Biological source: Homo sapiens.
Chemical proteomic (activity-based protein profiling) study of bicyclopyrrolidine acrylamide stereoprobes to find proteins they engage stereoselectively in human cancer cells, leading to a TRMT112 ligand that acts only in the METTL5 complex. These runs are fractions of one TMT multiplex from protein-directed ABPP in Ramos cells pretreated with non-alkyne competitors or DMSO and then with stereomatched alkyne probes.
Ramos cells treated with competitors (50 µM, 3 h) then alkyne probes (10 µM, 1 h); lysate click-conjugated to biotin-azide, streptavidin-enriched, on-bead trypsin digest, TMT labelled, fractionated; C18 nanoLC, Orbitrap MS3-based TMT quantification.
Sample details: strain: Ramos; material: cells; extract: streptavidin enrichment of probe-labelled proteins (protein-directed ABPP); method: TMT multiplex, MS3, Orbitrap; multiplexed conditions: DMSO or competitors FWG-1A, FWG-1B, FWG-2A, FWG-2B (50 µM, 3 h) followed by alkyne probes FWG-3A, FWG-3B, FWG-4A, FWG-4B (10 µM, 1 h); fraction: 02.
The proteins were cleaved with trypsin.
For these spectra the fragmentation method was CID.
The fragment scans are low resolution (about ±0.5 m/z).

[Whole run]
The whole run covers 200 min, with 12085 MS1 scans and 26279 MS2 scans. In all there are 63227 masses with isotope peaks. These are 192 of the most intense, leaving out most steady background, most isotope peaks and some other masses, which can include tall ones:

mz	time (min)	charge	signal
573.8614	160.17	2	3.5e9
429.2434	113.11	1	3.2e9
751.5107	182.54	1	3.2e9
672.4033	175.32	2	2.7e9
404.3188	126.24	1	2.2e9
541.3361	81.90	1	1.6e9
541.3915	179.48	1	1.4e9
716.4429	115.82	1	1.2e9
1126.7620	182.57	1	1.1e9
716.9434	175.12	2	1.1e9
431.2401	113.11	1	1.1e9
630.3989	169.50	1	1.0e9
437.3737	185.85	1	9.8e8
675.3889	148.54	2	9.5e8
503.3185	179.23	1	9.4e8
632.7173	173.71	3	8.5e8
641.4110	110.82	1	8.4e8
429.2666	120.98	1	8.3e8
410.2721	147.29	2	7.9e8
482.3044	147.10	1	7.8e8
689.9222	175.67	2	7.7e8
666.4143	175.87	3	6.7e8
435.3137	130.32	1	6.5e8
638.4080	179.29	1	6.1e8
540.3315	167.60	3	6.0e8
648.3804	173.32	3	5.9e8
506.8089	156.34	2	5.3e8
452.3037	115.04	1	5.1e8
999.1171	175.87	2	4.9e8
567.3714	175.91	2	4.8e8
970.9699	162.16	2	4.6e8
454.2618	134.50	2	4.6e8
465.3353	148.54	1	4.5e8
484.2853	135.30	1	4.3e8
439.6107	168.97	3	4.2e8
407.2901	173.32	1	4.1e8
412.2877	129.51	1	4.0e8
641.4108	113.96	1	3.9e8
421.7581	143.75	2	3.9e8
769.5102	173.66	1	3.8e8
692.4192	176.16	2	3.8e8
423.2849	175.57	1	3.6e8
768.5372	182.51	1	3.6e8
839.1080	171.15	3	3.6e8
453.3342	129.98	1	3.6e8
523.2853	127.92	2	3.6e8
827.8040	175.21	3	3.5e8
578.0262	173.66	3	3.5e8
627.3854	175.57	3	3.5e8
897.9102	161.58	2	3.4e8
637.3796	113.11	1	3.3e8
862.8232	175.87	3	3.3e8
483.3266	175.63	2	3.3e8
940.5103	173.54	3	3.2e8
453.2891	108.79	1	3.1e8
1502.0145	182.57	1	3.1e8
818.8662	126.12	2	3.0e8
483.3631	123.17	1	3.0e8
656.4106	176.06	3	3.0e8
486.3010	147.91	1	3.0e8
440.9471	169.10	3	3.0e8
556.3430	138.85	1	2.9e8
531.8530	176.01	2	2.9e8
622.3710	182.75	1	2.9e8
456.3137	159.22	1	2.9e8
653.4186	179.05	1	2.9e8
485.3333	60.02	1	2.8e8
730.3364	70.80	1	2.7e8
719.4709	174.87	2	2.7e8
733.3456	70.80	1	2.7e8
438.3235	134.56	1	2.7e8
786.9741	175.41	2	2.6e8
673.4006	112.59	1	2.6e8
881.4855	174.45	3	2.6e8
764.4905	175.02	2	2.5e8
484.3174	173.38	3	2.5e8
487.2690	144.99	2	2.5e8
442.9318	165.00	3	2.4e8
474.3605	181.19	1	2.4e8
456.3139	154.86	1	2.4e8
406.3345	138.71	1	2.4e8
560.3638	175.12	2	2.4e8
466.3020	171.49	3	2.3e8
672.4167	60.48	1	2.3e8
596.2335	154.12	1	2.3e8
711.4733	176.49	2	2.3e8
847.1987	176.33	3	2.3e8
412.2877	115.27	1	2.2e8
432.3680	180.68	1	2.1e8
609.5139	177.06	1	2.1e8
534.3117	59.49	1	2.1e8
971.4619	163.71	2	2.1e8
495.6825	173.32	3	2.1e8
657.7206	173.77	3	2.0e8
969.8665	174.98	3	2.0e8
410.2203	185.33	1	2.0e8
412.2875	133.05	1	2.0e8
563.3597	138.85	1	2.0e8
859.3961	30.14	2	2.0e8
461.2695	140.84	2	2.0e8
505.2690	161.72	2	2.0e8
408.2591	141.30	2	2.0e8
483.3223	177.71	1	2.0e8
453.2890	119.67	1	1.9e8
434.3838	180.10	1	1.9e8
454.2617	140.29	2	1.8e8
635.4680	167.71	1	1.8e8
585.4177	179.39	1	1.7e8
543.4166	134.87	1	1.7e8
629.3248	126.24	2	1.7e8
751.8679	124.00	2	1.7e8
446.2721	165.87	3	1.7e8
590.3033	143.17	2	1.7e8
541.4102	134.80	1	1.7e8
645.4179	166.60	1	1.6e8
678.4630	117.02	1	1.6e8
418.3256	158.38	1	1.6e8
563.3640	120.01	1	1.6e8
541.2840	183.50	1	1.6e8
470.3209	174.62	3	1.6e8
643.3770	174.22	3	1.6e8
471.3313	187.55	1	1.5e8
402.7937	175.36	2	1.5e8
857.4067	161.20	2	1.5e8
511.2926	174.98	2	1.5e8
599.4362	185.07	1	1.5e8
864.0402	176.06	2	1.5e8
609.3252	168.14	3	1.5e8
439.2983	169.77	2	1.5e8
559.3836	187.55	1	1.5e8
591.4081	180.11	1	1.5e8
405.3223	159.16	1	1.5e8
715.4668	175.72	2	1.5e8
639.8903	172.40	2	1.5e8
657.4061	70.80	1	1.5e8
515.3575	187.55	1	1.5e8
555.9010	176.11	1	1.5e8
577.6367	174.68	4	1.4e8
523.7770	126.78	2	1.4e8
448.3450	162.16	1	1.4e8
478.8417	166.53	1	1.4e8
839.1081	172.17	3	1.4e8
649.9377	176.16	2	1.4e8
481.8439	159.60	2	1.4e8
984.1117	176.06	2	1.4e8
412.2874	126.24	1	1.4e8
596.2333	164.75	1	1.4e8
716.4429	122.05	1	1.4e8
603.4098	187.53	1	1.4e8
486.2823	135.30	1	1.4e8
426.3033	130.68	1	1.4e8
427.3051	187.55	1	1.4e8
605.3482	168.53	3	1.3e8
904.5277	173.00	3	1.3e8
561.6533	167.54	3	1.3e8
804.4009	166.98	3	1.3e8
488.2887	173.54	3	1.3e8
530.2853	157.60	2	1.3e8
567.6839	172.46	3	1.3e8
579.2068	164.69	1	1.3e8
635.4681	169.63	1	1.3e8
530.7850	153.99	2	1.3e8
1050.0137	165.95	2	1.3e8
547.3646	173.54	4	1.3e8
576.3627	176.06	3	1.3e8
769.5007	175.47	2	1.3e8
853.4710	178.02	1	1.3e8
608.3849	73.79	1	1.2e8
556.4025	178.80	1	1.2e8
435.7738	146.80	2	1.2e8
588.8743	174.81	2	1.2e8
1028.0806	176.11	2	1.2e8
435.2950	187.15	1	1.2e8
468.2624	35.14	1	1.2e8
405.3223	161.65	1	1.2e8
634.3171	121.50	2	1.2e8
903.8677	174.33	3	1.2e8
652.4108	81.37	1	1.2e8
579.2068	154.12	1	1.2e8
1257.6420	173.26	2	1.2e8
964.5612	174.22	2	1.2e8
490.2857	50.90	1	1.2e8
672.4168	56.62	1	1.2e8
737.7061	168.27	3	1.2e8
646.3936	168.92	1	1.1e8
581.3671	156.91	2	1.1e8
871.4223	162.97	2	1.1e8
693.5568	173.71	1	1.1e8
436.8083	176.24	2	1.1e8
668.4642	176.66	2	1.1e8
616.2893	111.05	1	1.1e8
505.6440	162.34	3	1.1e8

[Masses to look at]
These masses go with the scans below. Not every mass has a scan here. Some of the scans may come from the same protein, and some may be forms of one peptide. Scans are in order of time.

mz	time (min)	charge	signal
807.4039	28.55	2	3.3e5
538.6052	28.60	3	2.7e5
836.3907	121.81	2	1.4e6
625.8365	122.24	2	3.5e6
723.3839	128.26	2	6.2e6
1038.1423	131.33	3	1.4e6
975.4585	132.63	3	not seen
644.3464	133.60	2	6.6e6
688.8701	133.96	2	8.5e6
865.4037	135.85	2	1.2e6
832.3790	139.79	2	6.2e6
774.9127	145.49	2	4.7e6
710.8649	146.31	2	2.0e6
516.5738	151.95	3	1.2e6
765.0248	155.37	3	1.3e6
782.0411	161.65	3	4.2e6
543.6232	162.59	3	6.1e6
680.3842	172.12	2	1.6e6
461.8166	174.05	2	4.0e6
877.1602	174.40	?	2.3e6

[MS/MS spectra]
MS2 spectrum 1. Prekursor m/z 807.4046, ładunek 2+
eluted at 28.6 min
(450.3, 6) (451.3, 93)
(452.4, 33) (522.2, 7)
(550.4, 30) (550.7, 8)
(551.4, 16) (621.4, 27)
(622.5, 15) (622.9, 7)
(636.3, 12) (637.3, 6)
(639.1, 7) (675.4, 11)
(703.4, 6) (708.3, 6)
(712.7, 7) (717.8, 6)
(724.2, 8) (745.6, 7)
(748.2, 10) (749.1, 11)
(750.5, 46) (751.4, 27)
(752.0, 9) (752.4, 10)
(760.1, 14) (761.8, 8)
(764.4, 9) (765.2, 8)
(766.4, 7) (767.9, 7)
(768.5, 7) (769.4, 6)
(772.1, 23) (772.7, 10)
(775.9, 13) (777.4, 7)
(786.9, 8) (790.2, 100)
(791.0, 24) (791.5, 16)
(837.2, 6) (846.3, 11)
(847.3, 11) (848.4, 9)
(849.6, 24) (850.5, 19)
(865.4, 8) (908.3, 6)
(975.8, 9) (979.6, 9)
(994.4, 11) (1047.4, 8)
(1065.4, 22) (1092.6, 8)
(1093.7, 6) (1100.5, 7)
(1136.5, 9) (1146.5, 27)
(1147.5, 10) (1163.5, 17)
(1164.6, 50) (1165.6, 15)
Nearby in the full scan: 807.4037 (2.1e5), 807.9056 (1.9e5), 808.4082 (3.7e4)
Candidates, best first:
- M[+15.9949]DSTANEVEAVK[+304.2071], probability 99%
Protein: Protein disulfide-isomerase (P4HB, P07237)
Fragment annotation: 451.3 (y1), 750.5 (y4), 452.4 (y1 M+1), 550.4 (y2), 621.4 (y3), 1146.5 (b11-NH3), 751.4 (y4 M+1), 849.6 (y5), 1163.5 (b11), 636.3 (b6), 847.3 (b8-NH3), 846.3 (b8-H2O), 1147.5 (b11-NH3 M+1), 748.2 (b7-NH3), 1092.6 (y7), 1047.4 (b10-NH3), 765.2 (b7), 522.2 (b5), 637.3 (b6 M+1), 1093.7 (y7 M+1)

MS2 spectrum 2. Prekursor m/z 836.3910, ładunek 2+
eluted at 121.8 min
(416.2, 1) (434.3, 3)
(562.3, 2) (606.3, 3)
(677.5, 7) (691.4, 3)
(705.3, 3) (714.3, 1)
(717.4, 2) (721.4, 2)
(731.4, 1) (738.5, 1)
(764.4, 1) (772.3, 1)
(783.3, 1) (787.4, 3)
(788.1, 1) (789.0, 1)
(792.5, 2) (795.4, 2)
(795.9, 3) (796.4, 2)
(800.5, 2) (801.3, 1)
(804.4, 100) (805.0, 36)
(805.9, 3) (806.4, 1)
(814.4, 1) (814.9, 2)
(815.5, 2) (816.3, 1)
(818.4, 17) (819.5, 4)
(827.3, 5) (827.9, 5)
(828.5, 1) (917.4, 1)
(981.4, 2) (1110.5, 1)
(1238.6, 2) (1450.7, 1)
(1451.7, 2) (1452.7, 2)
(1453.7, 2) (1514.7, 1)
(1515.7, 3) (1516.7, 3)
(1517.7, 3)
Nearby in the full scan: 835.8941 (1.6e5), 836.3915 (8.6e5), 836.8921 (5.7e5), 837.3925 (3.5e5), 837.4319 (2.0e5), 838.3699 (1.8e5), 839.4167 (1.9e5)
Candidates, best first:
- [+304.2071]-EQESC[+57.0215]NM[+15.9949]ANIR, probability 90%
Protein: U3 small nucleolar RNA-associated protein 6 homolog (UTP6, Q9NYH9)
Fragment annotation: 827.3 (p-H2O++), 691.4 (b3), 434.3 (b1)

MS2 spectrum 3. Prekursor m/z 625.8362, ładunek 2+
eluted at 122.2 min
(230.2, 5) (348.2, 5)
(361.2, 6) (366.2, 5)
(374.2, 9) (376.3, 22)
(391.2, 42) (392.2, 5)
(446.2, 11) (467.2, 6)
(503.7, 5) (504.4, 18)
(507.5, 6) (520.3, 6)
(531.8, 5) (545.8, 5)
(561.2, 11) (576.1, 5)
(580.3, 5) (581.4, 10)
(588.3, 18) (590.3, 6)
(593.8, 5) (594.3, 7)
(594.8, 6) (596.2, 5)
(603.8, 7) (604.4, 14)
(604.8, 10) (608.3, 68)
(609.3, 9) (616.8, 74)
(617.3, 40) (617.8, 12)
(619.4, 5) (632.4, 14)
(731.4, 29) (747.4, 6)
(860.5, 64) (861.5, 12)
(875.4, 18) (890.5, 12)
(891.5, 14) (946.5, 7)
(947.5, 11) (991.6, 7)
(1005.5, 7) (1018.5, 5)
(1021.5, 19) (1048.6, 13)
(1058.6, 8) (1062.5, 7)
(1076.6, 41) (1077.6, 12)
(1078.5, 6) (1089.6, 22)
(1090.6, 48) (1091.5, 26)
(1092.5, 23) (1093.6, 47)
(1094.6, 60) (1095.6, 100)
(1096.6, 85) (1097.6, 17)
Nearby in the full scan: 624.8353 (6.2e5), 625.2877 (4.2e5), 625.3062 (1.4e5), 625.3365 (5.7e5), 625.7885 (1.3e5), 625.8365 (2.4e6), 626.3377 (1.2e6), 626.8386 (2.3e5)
Candidates, best first:
- [+304.2071]-AQQVESER, probability 99%
Protein: Protein CIP2A (CIP2A, Q8TCG1)
Fragment annotation: 616.8 (p-H2O++), 860.5 (b5), 391.2 (y3), 1076.6 (b7), 731.4 (b4), 376.3 (b1), 875.4 (y7), 504.4 (b2), 632.4 (b3), 604.4 (a3), 1048.6 (a7), 861.5 (b5 M+1), 1077.6 (b7 M+1), 947.5 (b6), 374.2 (y3-NH3 or y6++), 1058.6 (b7-H2O), 747.4 (y6), 520.3 (y4), 348.2 (a1), 392.2 (y3 M+1), 619.4 (y5)

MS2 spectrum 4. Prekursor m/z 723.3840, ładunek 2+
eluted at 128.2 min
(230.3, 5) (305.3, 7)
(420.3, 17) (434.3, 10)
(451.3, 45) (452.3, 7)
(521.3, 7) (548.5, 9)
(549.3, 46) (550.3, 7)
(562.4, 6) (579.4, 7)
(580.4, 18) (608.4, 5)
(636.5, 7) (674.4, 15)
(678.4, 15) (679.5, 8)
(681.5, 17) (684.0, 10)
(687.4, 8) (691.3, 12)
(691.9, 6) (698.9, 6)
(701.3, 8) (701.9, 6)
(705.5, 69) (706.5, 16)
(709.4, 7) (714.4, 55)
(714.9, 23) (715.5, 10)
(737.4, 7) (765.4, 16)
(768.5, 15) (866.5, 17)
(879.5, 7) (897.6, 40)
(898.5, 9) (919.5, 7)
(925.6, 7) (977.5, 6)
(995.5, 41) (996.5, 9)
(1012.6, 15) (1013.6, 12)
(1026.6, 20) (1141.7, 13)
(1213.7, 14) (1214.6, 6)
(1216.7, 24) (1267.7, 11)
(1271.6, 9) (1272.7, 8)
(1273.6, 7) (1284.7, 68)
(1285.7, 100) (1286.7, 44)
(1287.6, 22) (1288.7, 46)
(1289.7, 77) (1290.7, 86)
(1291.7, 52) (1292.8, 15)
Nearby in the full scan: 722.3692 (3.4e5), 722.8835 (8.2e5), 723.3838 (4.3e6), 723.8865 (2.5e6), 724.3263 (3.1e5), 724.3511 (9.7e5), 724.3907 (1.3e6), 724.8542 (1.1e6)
Candidates, best first:
- [+304.2071]-EDESTEK[+304.2071], probability 85%
Protein: E3 ubiquitin-protein ligase RAD18 (RAD18, Q9NS91)
Fragment annotation: 714.4 (p-H2O++), 549.3 (b2), 451.3 (y1), 995.5 (b6), 897.6 (y5), 580.4 (y2), 681.5 (y3), 866.5 (b5), 765.4 (b4), 768.5 (y4), 678.4 (b3), 1012.6 (y6), 434.3 (b1), 898.5 (y5 M+1), 996.5 (b6 M+1), 679.5 (b3 M+1), 879.5 (y5-H2O), 550.3 (b2 M+1), 521.3 (a2), 737.4 (a4), 452.3 (y1 M+1), 562.4 (y2-H2O), 977.5 (b6-H2O)

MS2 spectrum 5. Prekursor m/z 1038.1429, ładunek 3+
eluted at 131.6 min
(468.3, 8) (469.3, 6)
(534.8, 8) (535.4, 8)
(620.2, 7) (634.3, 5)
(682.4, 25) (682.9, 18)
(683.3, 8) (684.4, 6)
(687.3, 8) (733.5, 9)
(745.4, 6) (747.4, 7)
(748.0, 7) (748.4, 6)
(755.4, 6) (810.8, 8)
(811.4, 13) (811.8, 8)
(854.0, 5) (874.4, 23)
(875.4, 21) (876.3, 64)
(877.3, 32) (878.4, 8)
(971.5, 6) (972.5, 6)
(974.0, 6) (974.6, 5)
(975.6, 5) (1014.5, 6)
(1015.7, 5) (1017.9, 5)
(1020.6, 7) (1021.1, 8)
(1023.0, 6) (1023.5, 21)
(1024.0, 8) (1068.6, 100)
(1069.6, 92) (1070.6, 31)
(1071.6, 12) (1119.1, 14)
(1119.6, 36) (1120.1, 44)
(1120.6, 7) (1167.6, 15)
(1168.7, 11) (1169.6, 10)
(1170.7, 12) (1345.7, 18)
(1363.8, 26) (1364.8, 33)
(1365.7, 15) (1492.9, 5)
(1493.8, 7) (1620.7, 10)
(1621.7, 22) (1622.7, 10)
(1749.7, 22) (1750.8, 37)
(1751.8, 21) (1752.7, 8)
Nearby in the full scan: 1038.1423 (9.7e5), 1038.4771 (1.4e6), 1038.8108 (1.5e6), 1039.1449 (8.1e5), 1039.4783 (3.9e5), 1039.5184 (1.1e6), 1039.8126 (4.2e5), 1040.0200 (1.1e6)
Candidates, best first:
- [+42.0106]-M[+15.9949]DGEEQQPPHEANVEPVVPSEASEPVPR, probability 90%
Protein: TraB domain-containing protein (TRABD, Q9H4I3)
Fragment annotation: 1068.6 (y10), 876.3 (b7), 877.3 (b7 M+1), 1363.8 (y13), 1749.7 (b15), 1345.7 (y13-H2O), 1167.6 (y11), 1119.1 (y21++), 1170.7 (b21-H2O++), 1168.7 (y11 M+1), 1620.7 (b14), 468.3 (y4), 810.8 (b14++), 534.8 (y10++), 620.2 (b5), 755.4 (y7), 971.5 (y9), 1023.0 (b18++), 1492.9 (y14)

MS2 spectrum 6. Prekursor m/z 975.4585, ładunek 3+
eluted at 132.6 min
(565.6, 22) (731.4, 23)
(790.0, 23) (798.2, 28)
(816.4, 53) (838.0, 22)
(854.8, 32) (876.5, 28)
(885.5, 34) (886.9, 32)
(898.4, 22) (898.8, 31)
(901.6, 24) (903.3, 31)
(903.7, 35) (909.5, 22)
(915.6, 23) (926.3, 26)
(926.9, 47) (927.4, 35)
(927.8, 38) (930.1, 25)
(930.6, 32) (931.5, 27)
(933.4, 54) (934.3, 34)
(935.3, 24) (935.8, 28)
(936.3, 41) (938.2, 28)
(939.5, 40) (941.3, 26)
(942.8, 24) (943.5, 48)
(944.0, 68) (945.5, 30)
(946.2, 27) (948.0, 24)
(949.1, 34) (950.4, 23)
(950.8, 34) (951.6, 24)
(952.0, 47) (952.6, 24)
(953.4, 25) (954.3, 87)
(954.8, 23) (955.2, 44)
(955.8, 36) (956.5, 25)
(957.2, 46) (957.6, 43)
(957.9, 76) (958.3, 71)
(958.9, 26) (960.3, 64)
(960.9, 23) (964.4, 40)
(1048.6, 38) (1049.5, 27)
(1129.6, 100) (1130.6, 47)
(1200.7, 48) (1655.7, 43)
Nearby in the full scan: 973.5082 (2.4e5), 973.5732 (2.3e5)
Candidates, best first:
- [+304.2071]-QSATNLESEEDSEAPVDSTLNNNR, probability 60%
Protein: Glutamine and serine-rich protein 1 (QSER1, Q2KHR3), if the peptide is right
Fragment annotation: 1129.6 (y10), 933.4 (y8), 1200.7 (y11), 1130.6 (y10 M+1), 1048.6 (b7), 934.3 (y8 M+1), 898.8 (b14++), 938.2 (b15-H2O++), 1049.5 (b7 M+1), 930.1 (y17-H2O++), 901.6 (b6-H2O), 731.4 (y6), 565.6 (y10++)

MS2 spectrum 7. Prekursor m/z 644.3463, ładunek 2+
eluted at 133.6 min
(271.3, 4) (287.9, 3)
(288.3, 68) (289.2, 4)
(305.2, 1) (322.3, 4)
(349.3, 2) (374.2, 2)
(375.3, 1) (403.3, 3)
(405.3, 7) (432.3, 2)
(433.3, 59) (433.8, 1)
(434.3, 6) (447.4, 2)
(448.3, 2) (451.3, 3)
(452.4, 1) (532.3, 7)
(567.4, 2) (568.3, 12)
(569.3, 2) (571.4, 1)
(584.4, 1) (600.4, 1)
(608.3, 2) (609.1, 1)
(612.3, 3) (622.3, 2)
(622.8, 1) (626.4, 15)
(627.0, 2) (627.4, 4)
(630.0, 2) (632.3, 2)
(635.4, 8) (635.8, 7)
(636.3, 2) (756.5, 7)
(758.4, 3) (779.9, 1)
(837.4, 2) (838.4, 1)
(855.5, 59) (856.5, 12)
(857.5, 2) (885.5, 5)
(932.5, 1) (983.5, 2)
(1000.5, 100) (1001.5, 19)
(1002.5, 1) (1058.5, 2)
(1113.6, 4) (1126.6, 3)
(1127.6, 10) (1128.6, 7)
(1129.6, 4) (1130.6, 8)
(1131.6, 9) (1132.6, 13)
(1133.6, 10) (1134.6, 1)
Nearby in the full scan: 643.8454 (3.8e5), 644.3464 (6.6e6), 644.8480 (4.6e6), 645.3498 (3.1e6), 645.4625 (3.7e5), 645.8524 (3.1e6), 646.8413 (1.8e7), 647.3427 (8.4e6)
Candidates, best first:
- [+304.2071]-QPPEEDLR, probability 99%
Protein: RNA-binding protein 12B (RBM12B, Q8IXT5)
Fragment annotation: 1000.5 (b6), 288.3 (y2), 855.5 (y7), 433.3 (b1), 1001.5 (b6 M+1), 856.5 (y7 M+1), 635.4 (p-H2O++), 532.3 (y4), 405.3 (a1), 756.5 (b4), 885.5 (b5), 627.4 (b3), 1113.6 (b7), 271.3 (y2-NH3), 403.3 (y3), 758.4 (y6), 983.5 (b6-NH3)

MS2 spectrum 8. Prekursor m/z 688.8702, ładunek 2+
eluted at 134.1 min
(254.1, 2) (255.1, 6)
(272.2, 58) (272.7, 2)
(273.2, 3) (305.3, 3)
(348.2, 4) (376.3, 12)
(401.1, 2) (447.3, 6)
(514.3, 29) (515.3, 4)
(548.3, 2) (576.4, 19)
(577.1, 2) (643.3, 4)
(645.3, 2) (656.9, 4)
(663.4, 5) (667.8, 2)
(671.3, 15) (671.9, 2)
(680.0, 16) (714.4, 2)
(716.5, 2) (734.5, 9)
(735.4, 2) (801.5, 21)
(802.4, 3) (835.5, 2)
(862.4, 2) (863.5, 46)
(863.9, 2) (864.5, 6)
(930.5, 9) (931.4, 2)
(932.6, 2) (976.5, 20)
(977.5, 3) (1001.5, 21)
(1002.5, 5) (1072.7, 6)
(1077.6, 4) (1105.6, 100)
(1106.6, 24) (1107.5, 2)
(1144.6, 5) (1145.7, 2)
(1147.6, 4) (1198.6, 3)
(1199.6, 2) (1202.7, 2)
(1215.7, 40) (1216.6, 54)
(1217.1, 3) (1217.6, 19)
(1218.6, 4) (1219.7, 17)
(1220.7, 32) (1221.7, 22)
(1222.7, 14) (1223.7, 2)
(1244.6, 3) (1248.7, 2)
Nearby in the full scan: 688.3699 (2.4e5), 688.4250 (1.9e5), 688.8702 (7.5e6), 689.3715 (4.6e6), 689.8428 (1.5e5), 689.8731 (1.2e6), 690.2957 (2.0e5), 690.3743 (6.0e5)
Candidates, best first:
- [+304.2071]-AAESAEIEPR, probability 99%
Protein: E3 ubiquitin-protein ligase RAD18 (RAD18, Q9NS91)
Fragment annotation: 1105.6 (b8), 272.2 (y2), 863.5 (b6), 514.3 (y4), 1106.6 (b8 M+1), 801.5 (y7), 1001.5 (y9), 976.5 (b7), 576.4 (b3), 680.0 (p-H2O++), 376.3 (b1), 734.5 (b5), 930.5 (y8), 255.1 (y2-NH3), 447.3 (b2), 1002.5 (y9 M+1), 663.4 (b4), 1077.6 (a8), 348.2 (a1), 515.3 (y4 M+1), 643.3 (y5), 802.4 (y7 M+1), 977.5 (b7 M+1), 254.1 (y2-H2O), 714.4 (y6), 645.3 (b4-H2O), 735.4 (b5 M+1), 716.5 (b5-H2O), 1202.7 (b9), 931.4 (y8 M+1)

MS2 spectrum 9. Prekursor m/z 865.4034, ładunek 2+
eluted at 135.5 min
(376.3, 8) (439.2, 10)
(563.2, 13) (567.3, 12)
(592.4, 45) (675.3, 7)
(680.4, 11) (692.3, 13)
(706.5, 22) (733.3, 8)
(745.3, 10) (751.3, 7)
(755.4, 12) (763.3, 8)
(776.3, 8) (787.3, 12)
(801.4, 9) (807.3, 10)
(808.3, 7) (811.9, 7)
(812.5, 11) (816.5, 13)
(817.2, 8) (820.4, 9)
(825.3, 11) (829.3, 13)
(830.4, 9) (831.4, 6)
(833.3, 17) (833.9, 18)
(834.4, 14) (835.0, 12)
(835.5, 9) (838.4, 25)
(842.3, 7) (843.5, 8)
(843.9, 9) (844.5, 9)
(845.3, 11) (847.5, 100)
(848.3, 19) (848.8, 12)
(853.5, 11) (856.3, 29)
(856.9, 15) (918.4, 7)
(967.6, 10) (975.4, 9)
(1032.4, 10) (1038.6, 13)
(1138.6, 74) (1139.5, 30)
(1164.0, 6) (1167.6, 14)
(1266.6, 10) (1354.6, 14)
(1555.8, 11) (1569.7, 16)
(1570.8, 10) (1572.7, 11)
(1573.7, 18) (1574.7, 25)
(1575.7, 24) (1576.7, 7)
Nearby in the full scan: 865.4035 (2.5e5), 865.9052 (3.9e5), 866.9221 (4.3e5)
Candidates, best first:
- [+304.2071]-ATDYGPEEVC[+57.0215]ER, probability 99%
Protein: TSC22 domain family protein 2 (TSC22D2, O75157)
Fragment annotation: 1138.6 (y9), 592.4 (b3), 1139.5 (y9 M+1), 856.3 (p-H2O++), 1167.6 (b8), 1354.6 (y11), 1038.6 (b7), 692.3 (y5), 563.2 (y4), 755.4 (b4), 1555.8 (b11), 812.5 (b5), 1266.6 (b9), 975.4 (y8), 376.3 (b1), 918.4 (y7), 675.3 (y5-NH3)

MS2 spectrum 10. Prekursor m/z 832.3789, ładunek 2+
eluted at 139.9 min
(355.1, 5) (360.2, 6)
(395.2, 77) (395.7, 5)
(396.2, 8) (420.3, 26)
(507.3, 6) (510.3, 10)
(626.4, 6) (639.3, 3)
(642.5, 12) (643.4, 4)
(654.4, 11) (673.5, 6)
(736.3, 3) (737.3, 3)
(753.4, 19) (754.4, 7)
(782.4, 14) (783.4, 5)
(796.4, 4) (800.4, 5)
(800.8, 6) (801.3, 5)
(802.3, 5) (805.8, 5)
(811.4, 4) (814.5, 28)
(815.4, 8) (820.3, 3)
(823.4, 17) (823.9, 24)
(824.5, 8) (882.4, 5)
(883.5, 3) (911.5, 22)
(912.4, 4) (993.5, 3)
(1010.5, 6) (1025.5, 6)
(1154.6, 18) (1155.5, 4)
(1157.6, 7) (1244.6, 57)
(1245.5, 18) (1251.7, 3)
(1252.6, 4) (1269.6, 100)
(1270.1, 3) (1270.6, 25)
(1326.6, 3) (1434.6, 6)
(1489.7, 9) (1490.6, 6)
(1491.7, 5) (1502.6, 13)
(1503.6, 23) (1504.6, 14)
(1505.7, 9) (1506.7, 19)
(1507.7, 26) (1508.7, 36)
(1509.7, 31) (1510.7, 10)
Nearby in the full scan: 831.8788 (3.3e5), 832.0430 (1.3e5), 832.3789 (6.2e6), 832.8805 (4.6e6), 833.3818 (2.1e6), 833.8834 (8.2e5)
Candidates, best first:
- [+304.2071]-DSFQENEDGYR, probability 99%
Protein: Terminal uridylyltransferase 7 (TUT7, Q5VYS8)
Fragment annotation: 1269.6 (b8), 395.2 (y3), 1244.6 (y10), 420.3 (b1), 911.5 (b5), 753.4 (y6), 1154.6 (b7), 1245.5 (y10 M+1), 823.4 (p-H2O++), 782.4 (b4), 654.4 (b3), 510.3 (y4), 1489.7 (b10), 1157.6 (y9), 1025.5 (b6), 1010.5 (y8), 626.4 (a3), 507.3 (b2), 1490.6 (b10 M+1), 882.4 (y7), 783.4 (b4 M+1), 1252.6 (b8-NH3), 1155.5 (b7 M+1), 912.4 (b5 M+1), 639.3 (y5), 1251.7 (b8-H2O), 736.3 (y6-NH3), 993.5 (y8-NH3), 1326.6 (b9)

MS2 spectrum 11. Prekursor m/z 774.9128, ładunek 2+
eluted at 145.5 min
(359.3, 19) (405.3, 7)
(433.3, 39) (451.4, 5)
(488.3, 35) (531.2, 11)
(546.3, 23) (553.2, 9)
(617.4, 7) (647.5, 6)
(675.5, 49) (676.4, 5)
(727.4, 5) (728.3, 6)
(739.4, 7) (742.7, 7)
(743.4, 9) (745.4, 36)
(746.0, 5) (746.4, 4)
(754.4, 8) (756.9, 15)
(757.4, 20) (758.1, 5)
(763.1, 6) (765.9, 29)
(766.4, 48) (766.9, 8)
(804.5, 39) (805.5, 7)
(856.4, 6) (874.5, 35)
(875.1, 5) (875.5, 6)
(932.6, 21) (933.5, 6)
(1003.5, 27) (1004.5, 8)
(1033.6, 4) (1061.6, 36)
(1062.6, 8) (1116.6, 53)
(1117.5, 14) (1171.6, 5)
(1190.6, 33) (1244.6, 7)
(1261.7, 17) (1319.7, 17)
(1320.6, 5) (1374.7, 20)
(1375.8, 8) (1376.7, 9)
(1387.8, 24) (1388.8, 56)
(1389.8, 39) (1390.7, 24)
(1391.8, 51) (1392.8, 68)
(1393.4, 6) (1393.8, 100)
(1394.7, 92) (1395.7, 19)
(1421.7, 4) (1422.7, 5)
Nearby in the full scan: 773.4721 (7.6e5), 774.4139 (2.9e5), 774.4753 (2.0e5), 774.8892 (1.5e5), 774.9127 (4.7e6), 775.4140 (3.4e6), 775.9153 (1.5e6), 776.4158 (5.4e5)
Candidates, best first:
- [+304.2071]-QLEEQEEALR, probability 99%
Protein: Death-inducer obliterator 1 (DIDO1, Q9BTC0)
Fragment annotation: 1116.6 (y9), 675.5 (b3), 766.4 (p-H2O++), 433.3 (b1), 804.5 (b4), 745.4 (y6), 1061.6 (b6), 488.3 (y4), 874.5 (y7), 1190.6 (b7), 1003.5 (y8), 546.3 (b2), 932.6 (b5), 1374.7 (b9), 359.3 (y3), 1261.7 (b8), 1117.5 (y9 M+1), 1062.6 (b6 M+1), 1375.8 (b9 M+1), 1004.5 (y8 M+1), 617.4 (y5), 405.3 (a1), 805.5 (b4 M+1), 1244.6 (b8-NH3), 856.4 (y7-H2O), 933.5 (b5 M+1), 647.5 (a3), 676.4 (b3 M+1), 727.4 (y6-H2O), 1033.6 (a6)

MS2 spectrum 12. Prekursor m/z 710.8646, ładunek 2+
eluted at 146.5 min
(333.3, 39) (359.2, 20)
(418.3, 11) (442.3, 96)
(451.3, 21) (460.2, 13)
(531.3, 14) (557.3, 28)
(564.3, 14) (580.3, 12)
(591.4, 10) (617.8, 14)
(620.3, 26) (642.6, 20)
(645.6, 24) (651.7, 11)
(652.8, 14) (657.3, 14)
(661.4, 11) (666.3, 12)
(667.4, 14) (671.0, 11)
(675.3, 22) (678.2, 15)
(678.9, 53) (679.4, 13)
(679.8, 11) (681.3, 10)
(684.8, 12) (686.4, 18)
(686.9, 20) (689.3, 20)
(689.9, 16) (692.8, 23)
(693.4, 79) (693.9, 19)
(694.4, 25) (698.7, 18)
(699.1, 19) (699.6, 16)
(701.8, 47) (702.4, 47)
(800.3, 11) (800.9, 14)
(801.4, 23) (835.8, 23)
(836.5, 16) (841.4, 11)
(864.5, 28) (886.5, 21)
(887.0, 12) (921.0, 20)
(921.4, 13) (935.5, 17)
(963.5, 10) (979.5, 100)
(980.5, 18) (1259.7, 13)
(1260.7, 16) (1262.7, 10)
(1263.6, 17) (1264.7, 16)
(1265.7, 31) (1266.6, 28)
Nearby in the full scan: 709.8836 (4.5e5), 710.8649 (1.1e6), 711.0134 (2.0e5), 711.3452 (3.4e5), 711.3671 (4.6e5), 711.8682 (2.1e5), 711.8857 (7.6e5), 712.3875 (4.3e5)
Candidates, best first:
- [+304.2071]-SLDEDDLGPR, probability 90%
Protein: WASP homolog-associated protein with actin, membranes and microtubules (WHAMM, Q8TF30)
Fragment annotation: 979.5 (b6), 442.3 (y4), 701.8 (p-H2O++), 557.3 (y5), 864.5 (b5), 620.3 (b3), 801.4 (y7), 980.5 (b6 M+1), 836.5 (a5)

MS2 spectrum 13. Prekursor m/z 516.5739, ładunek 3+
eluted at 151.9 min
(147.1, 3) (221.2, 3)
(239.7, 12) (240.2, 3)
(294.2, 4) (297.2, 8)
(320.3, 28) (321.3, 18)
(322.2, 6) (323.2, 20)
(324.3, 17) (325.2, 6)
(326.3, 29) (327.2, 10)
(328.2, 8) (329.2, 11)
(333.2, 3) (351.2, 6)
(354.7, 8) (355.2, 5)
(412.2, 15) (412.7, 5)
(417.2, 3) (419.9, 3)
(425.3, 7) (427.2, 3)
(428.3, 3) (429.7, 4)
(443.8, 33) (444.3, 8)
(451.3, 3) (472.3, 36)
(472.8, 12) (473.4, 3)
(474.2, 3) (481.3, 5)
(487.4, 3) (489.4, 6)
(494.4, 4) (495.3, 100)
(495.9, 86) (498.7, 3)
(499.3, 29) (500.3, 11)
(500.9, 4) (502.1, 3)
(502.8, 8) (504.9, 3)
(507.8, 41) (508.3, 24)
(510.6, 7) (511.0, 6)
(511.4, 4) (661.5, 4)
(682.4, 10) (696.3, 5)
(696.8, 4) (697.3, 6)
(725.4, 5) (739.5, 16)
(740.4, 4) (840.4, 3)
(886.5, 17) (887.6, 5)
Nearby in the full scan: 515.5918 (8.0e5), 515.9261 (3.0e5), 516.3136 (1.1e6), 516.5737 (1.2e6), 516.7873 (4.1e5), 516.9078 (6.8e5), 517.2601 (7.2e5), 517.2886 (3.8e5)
Candidates, best first:
- [+304.2071]-GTM[+15.9949]DDDDFRR, probability 90%
Protein: Terminal uridylyltransferase 7 (TUT7, Q5VYS8)
Fragment annotation: 412.2 (y6++), 239.7 (y3++), 354.7 (y5++), 725.4 (b4), 840.4 (b5)

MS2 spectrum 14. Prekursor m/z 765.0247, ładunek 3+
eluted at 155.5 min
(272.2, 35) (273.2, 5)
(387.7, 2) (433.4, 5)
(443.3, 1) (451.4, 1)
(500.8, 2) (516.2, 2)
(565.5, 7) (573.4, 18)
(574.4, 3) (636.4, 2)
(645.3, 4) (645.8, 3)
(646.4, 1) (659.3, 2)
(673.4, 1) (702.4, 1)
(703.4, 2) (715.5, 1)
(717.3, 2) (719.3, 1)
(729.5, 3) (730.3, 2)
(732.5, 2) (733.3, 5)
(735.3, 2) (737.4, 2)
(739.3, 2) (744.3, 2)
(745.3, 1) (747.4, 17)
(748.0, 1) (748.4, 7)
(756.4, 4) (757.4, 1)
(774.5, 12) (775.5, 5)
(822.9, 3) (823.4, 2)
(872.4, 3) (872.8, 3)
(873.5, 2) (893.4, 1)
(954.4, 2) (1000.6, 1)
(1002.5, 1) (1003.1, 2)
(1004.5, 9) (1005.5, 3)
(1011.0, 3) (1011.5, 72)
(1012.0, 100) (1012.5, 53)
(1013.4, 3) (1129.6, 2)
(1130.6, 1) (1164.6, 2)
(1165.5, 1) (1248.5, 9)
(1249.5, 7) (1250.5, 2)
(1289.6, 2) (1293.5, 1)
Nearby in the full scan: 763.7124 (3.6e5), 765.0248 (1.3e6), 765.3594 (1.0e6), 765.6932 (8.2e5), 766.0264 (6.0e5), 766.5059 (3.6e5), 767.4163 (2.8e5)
Candidates, best first:
- [+304.2071]-KPEDPEEC[+57.0215]PEEVYDPR, probability 60%
- K[+304.2071]PEDPEEC[+57.0215]PEEVYDPR, probability 35%
The site of the modification is ambiguous.
Protein: PSME3-interacting protein (PSME3IP1, Q9GZU8)
Fragment annotation (top candidate): 1012.0 (b14++), 272.2 (y2), 774.5 (b4), 1004.5 (y8), 565.5 (b7++), 775.5 (b4 M+1), 433.4 (b1), 645.3 (b8++), 756.4 (b4-H2O), 1005.5 (y8 M+1), 872.4 (b12++), 822.9 (b11++), 1129.6 (b7), 1164.6 (y9), 387.7 (b4++), 1130.6 (b7 M+1), 1165.5 (y9 M+1), 757.4 (b4-H2O M+1)

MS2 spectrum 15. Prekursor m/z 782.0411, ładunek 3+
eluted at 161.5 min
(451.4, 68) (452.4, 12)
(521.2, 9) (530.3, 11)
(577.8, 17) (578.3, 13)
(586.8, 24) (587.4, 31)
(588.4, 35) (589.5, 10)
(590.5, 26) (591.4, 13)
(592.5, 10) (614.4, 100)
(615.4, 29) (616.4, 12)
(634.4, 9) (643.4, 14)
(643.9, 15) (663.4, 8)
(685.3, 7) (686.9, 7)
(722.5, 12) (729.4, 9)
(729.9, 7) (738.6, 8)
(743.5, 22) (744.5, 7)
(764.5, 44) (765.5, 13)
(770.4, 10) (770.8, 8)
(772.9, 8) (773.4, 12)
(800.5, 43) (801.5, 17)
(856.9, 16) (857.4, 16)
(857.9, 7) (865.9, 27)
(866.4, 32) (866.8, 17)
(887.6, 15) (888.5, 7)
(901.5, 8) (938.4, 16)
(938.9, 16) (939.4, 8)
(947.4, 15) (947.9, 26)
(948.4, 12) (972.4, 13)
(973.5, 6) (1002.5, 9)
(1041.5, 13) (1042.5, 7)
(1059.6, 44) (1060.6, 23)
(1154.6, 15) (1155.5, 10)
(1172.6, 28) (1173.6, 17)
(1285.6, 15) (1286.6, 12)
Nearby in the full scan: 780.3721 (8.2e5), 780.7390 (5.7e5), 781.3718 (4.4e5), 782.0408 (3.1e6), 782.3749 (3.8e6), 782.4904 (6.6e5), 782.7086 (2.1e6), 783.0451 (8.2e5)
Candidates, best first:
- THTDTESEASILGDSGEYK[+304.2071], probability 99%
Protein: Peptidyl-tRNA hydrolase 2, mitochondrial (PTRH2, Q9Y3E5)
Fragment annotation: 614.4 (y2), 451.4 (y1), 1059.6 (y7), 800.5 (y4), 866.4 (b17++), 615.4 (y2 M+1), 1172.6 (b11), 586.8 (b11++ or y8++), 1060.6 (y7 M+1), 743.5 (y3), 1173.6 (b11 M+1), 856.9 (b17-H2O++), 887.6 (y5), 1285.6 (b12), 947.4 (b18++), 643.4 (b12++ or y9++), 972.4 (b9), 722.5 (y11++), 1286.6 (b12 M+1), 452.4 (y1 M+1), 530.3 (b10++ or y7++), 1002.5 (y6), 634.4 (b12-H2O++ or y9-H2O++), 729.4 (b14++), 772.9 (b15++), 901.5 (b8), 686.9 (y10++), 685.3 (b6), 744.5 (y3 M+1), 888.5 (y5 M+1), 973.5 (b9 M+1)

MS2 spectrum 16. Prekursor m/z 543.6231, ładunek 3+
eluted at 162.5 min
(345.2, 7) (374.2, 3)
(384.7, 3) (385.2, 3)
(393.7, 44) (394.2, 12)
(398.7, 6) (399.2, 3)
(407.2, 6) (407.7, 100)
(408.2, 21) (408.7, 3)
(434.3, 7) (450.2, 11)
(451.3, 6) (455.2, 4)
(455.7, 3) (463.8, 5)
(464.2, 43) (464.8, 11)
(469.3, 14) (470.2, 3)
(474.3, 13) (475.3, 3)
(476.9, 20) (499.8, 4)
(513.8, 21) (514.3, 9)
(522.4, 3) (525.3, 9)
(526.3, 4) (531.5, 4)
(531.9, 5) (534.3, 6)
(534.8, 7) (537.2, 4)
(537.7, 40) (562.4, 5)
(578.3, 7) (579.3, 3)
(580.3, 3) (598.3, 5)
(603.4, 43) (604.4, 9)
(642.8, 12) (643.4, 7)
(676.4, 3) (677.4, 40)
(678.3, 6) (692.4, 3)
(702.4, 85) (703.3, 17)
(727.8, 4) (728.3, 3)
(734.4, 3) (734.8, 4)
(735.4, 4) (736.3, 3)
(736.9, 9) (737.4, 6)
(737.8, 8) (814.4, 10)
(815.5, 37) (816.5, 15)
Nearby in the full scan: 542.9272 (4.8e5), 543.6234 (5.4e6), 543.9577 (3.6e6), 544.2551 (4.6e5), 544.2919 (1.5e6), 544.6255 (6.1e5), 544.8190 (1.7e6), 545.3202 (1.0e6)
Candidates, best first:
- [+304.2071]-EQDHLVEEVAR, probability 99%
Protein: HAUS augmin-like complex subunit 6 (HAUS6, Q7Z4H7)
Fragment annotation: 407.7 (b4++), 702.4 (y6), 464.2 (b5++), 603.4 (y5), 677.4 (b3), 537.7 (p-H2O+++), 815.5 (y7), 513.8 (b6++), 476.9 (y8++), 703.3 (y6 M+1), 816.5 (y7 M+1), 474.3 (y4), 642.8 (b8++), 814.4 (b4), 525.3 (y9-H2O++), 604.4 (y5 M+1), 345.2 (y3), 578.3 (b7++), 434.3 (b1), 678.3 (b3 M+1), 598.3 (y10++), 562.4 (b2), 692.4 (b9++), 475.3 (y4 M+1)

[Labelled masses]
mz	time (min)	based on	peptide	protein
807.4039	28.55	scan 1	M[+15.9949]DSTANEVEAVK[+304.2071]	P4HB
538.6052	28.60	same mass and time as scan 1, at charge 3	M[+15.9949]DSTANEVEAVK[+304.2071]	P4HB
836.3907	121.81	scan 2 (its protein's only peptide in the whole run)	[+304.2071]-EQESC[+57.0215]NM[+15.9949]ANIR	UTP6 (rests on one peptide)
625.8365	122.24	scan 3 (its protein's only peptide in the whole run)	[+304.2071]-AQQVESER	CIP2A (rests on one peptide)
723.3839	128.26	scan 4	[+304.2071]-EDESTEK[+304.2071]	RAD18
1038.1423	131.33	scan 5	[+42.0106]-M[+15.9949]DGEEQQPPHEANVEPVVPSEASEPVPR	TRABD
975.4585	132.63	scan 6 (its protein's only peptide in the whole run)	[+304.2071]-QSATNLESEEDSEAPVDSTLNNNR (uncertain)	QSER1, if the peptide is right (rests on one peptide)
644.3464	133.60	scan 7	[+304.2071]-QPPEEDLR	RBM12B
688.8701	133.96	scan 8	[+304.2071]-AAESAEIEPR	RAD18
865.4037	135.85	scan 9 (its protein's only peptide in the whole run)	[+304.2071]-ATDYGPEEVC[+57.0215]ER	TSC22D2 (rests on one peptide)
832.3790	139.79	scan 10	[+304.2071]-DSFQENEDGYR	TUT7
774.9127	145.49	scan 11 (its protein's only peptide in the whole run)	[+304.2071]-QLEEQEEALR	DIDO1 (rests on one peptide)
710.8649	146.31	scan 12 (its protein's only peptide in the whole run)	[+304.2071]-SLDEDDLGPR	WHAMM (rests on one peptide)
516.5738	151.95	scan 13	[+304.2071]-GTM[+15.9949]DDDDFRR	TUT7
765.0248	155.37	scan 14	[+304.2071]-KPEDPEEC[+57.0215]PEEVYDPR (site uncertain)	PSME3IP1
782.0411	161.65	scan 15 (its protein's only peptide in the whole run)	THTDTESEASILGDSGEYK[+304.2071]	PTRH2 (rests on one peptide)
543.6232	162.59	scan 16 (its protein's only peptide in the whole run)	[+304.2071]-EQDHLVEEVAR	HAUS6 (rests on one peptide)
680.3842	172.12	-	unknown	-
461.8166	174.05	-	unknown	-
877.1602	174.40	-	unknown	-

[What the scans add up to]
- Scans 4 and 8: 2 peptides of E3 ubiquitin-protein ligase RAD18 (RAD18, Q9NS91). These scans cover residues 377-383 and 480-489 of its 495 residues.
- Scans 10 and 13: 2 peptides of Terminal uridylyltransferase 7 (TUT7, Q5VYS8). These scans cover residues 17-26 and 131-141 of its 1495 residues.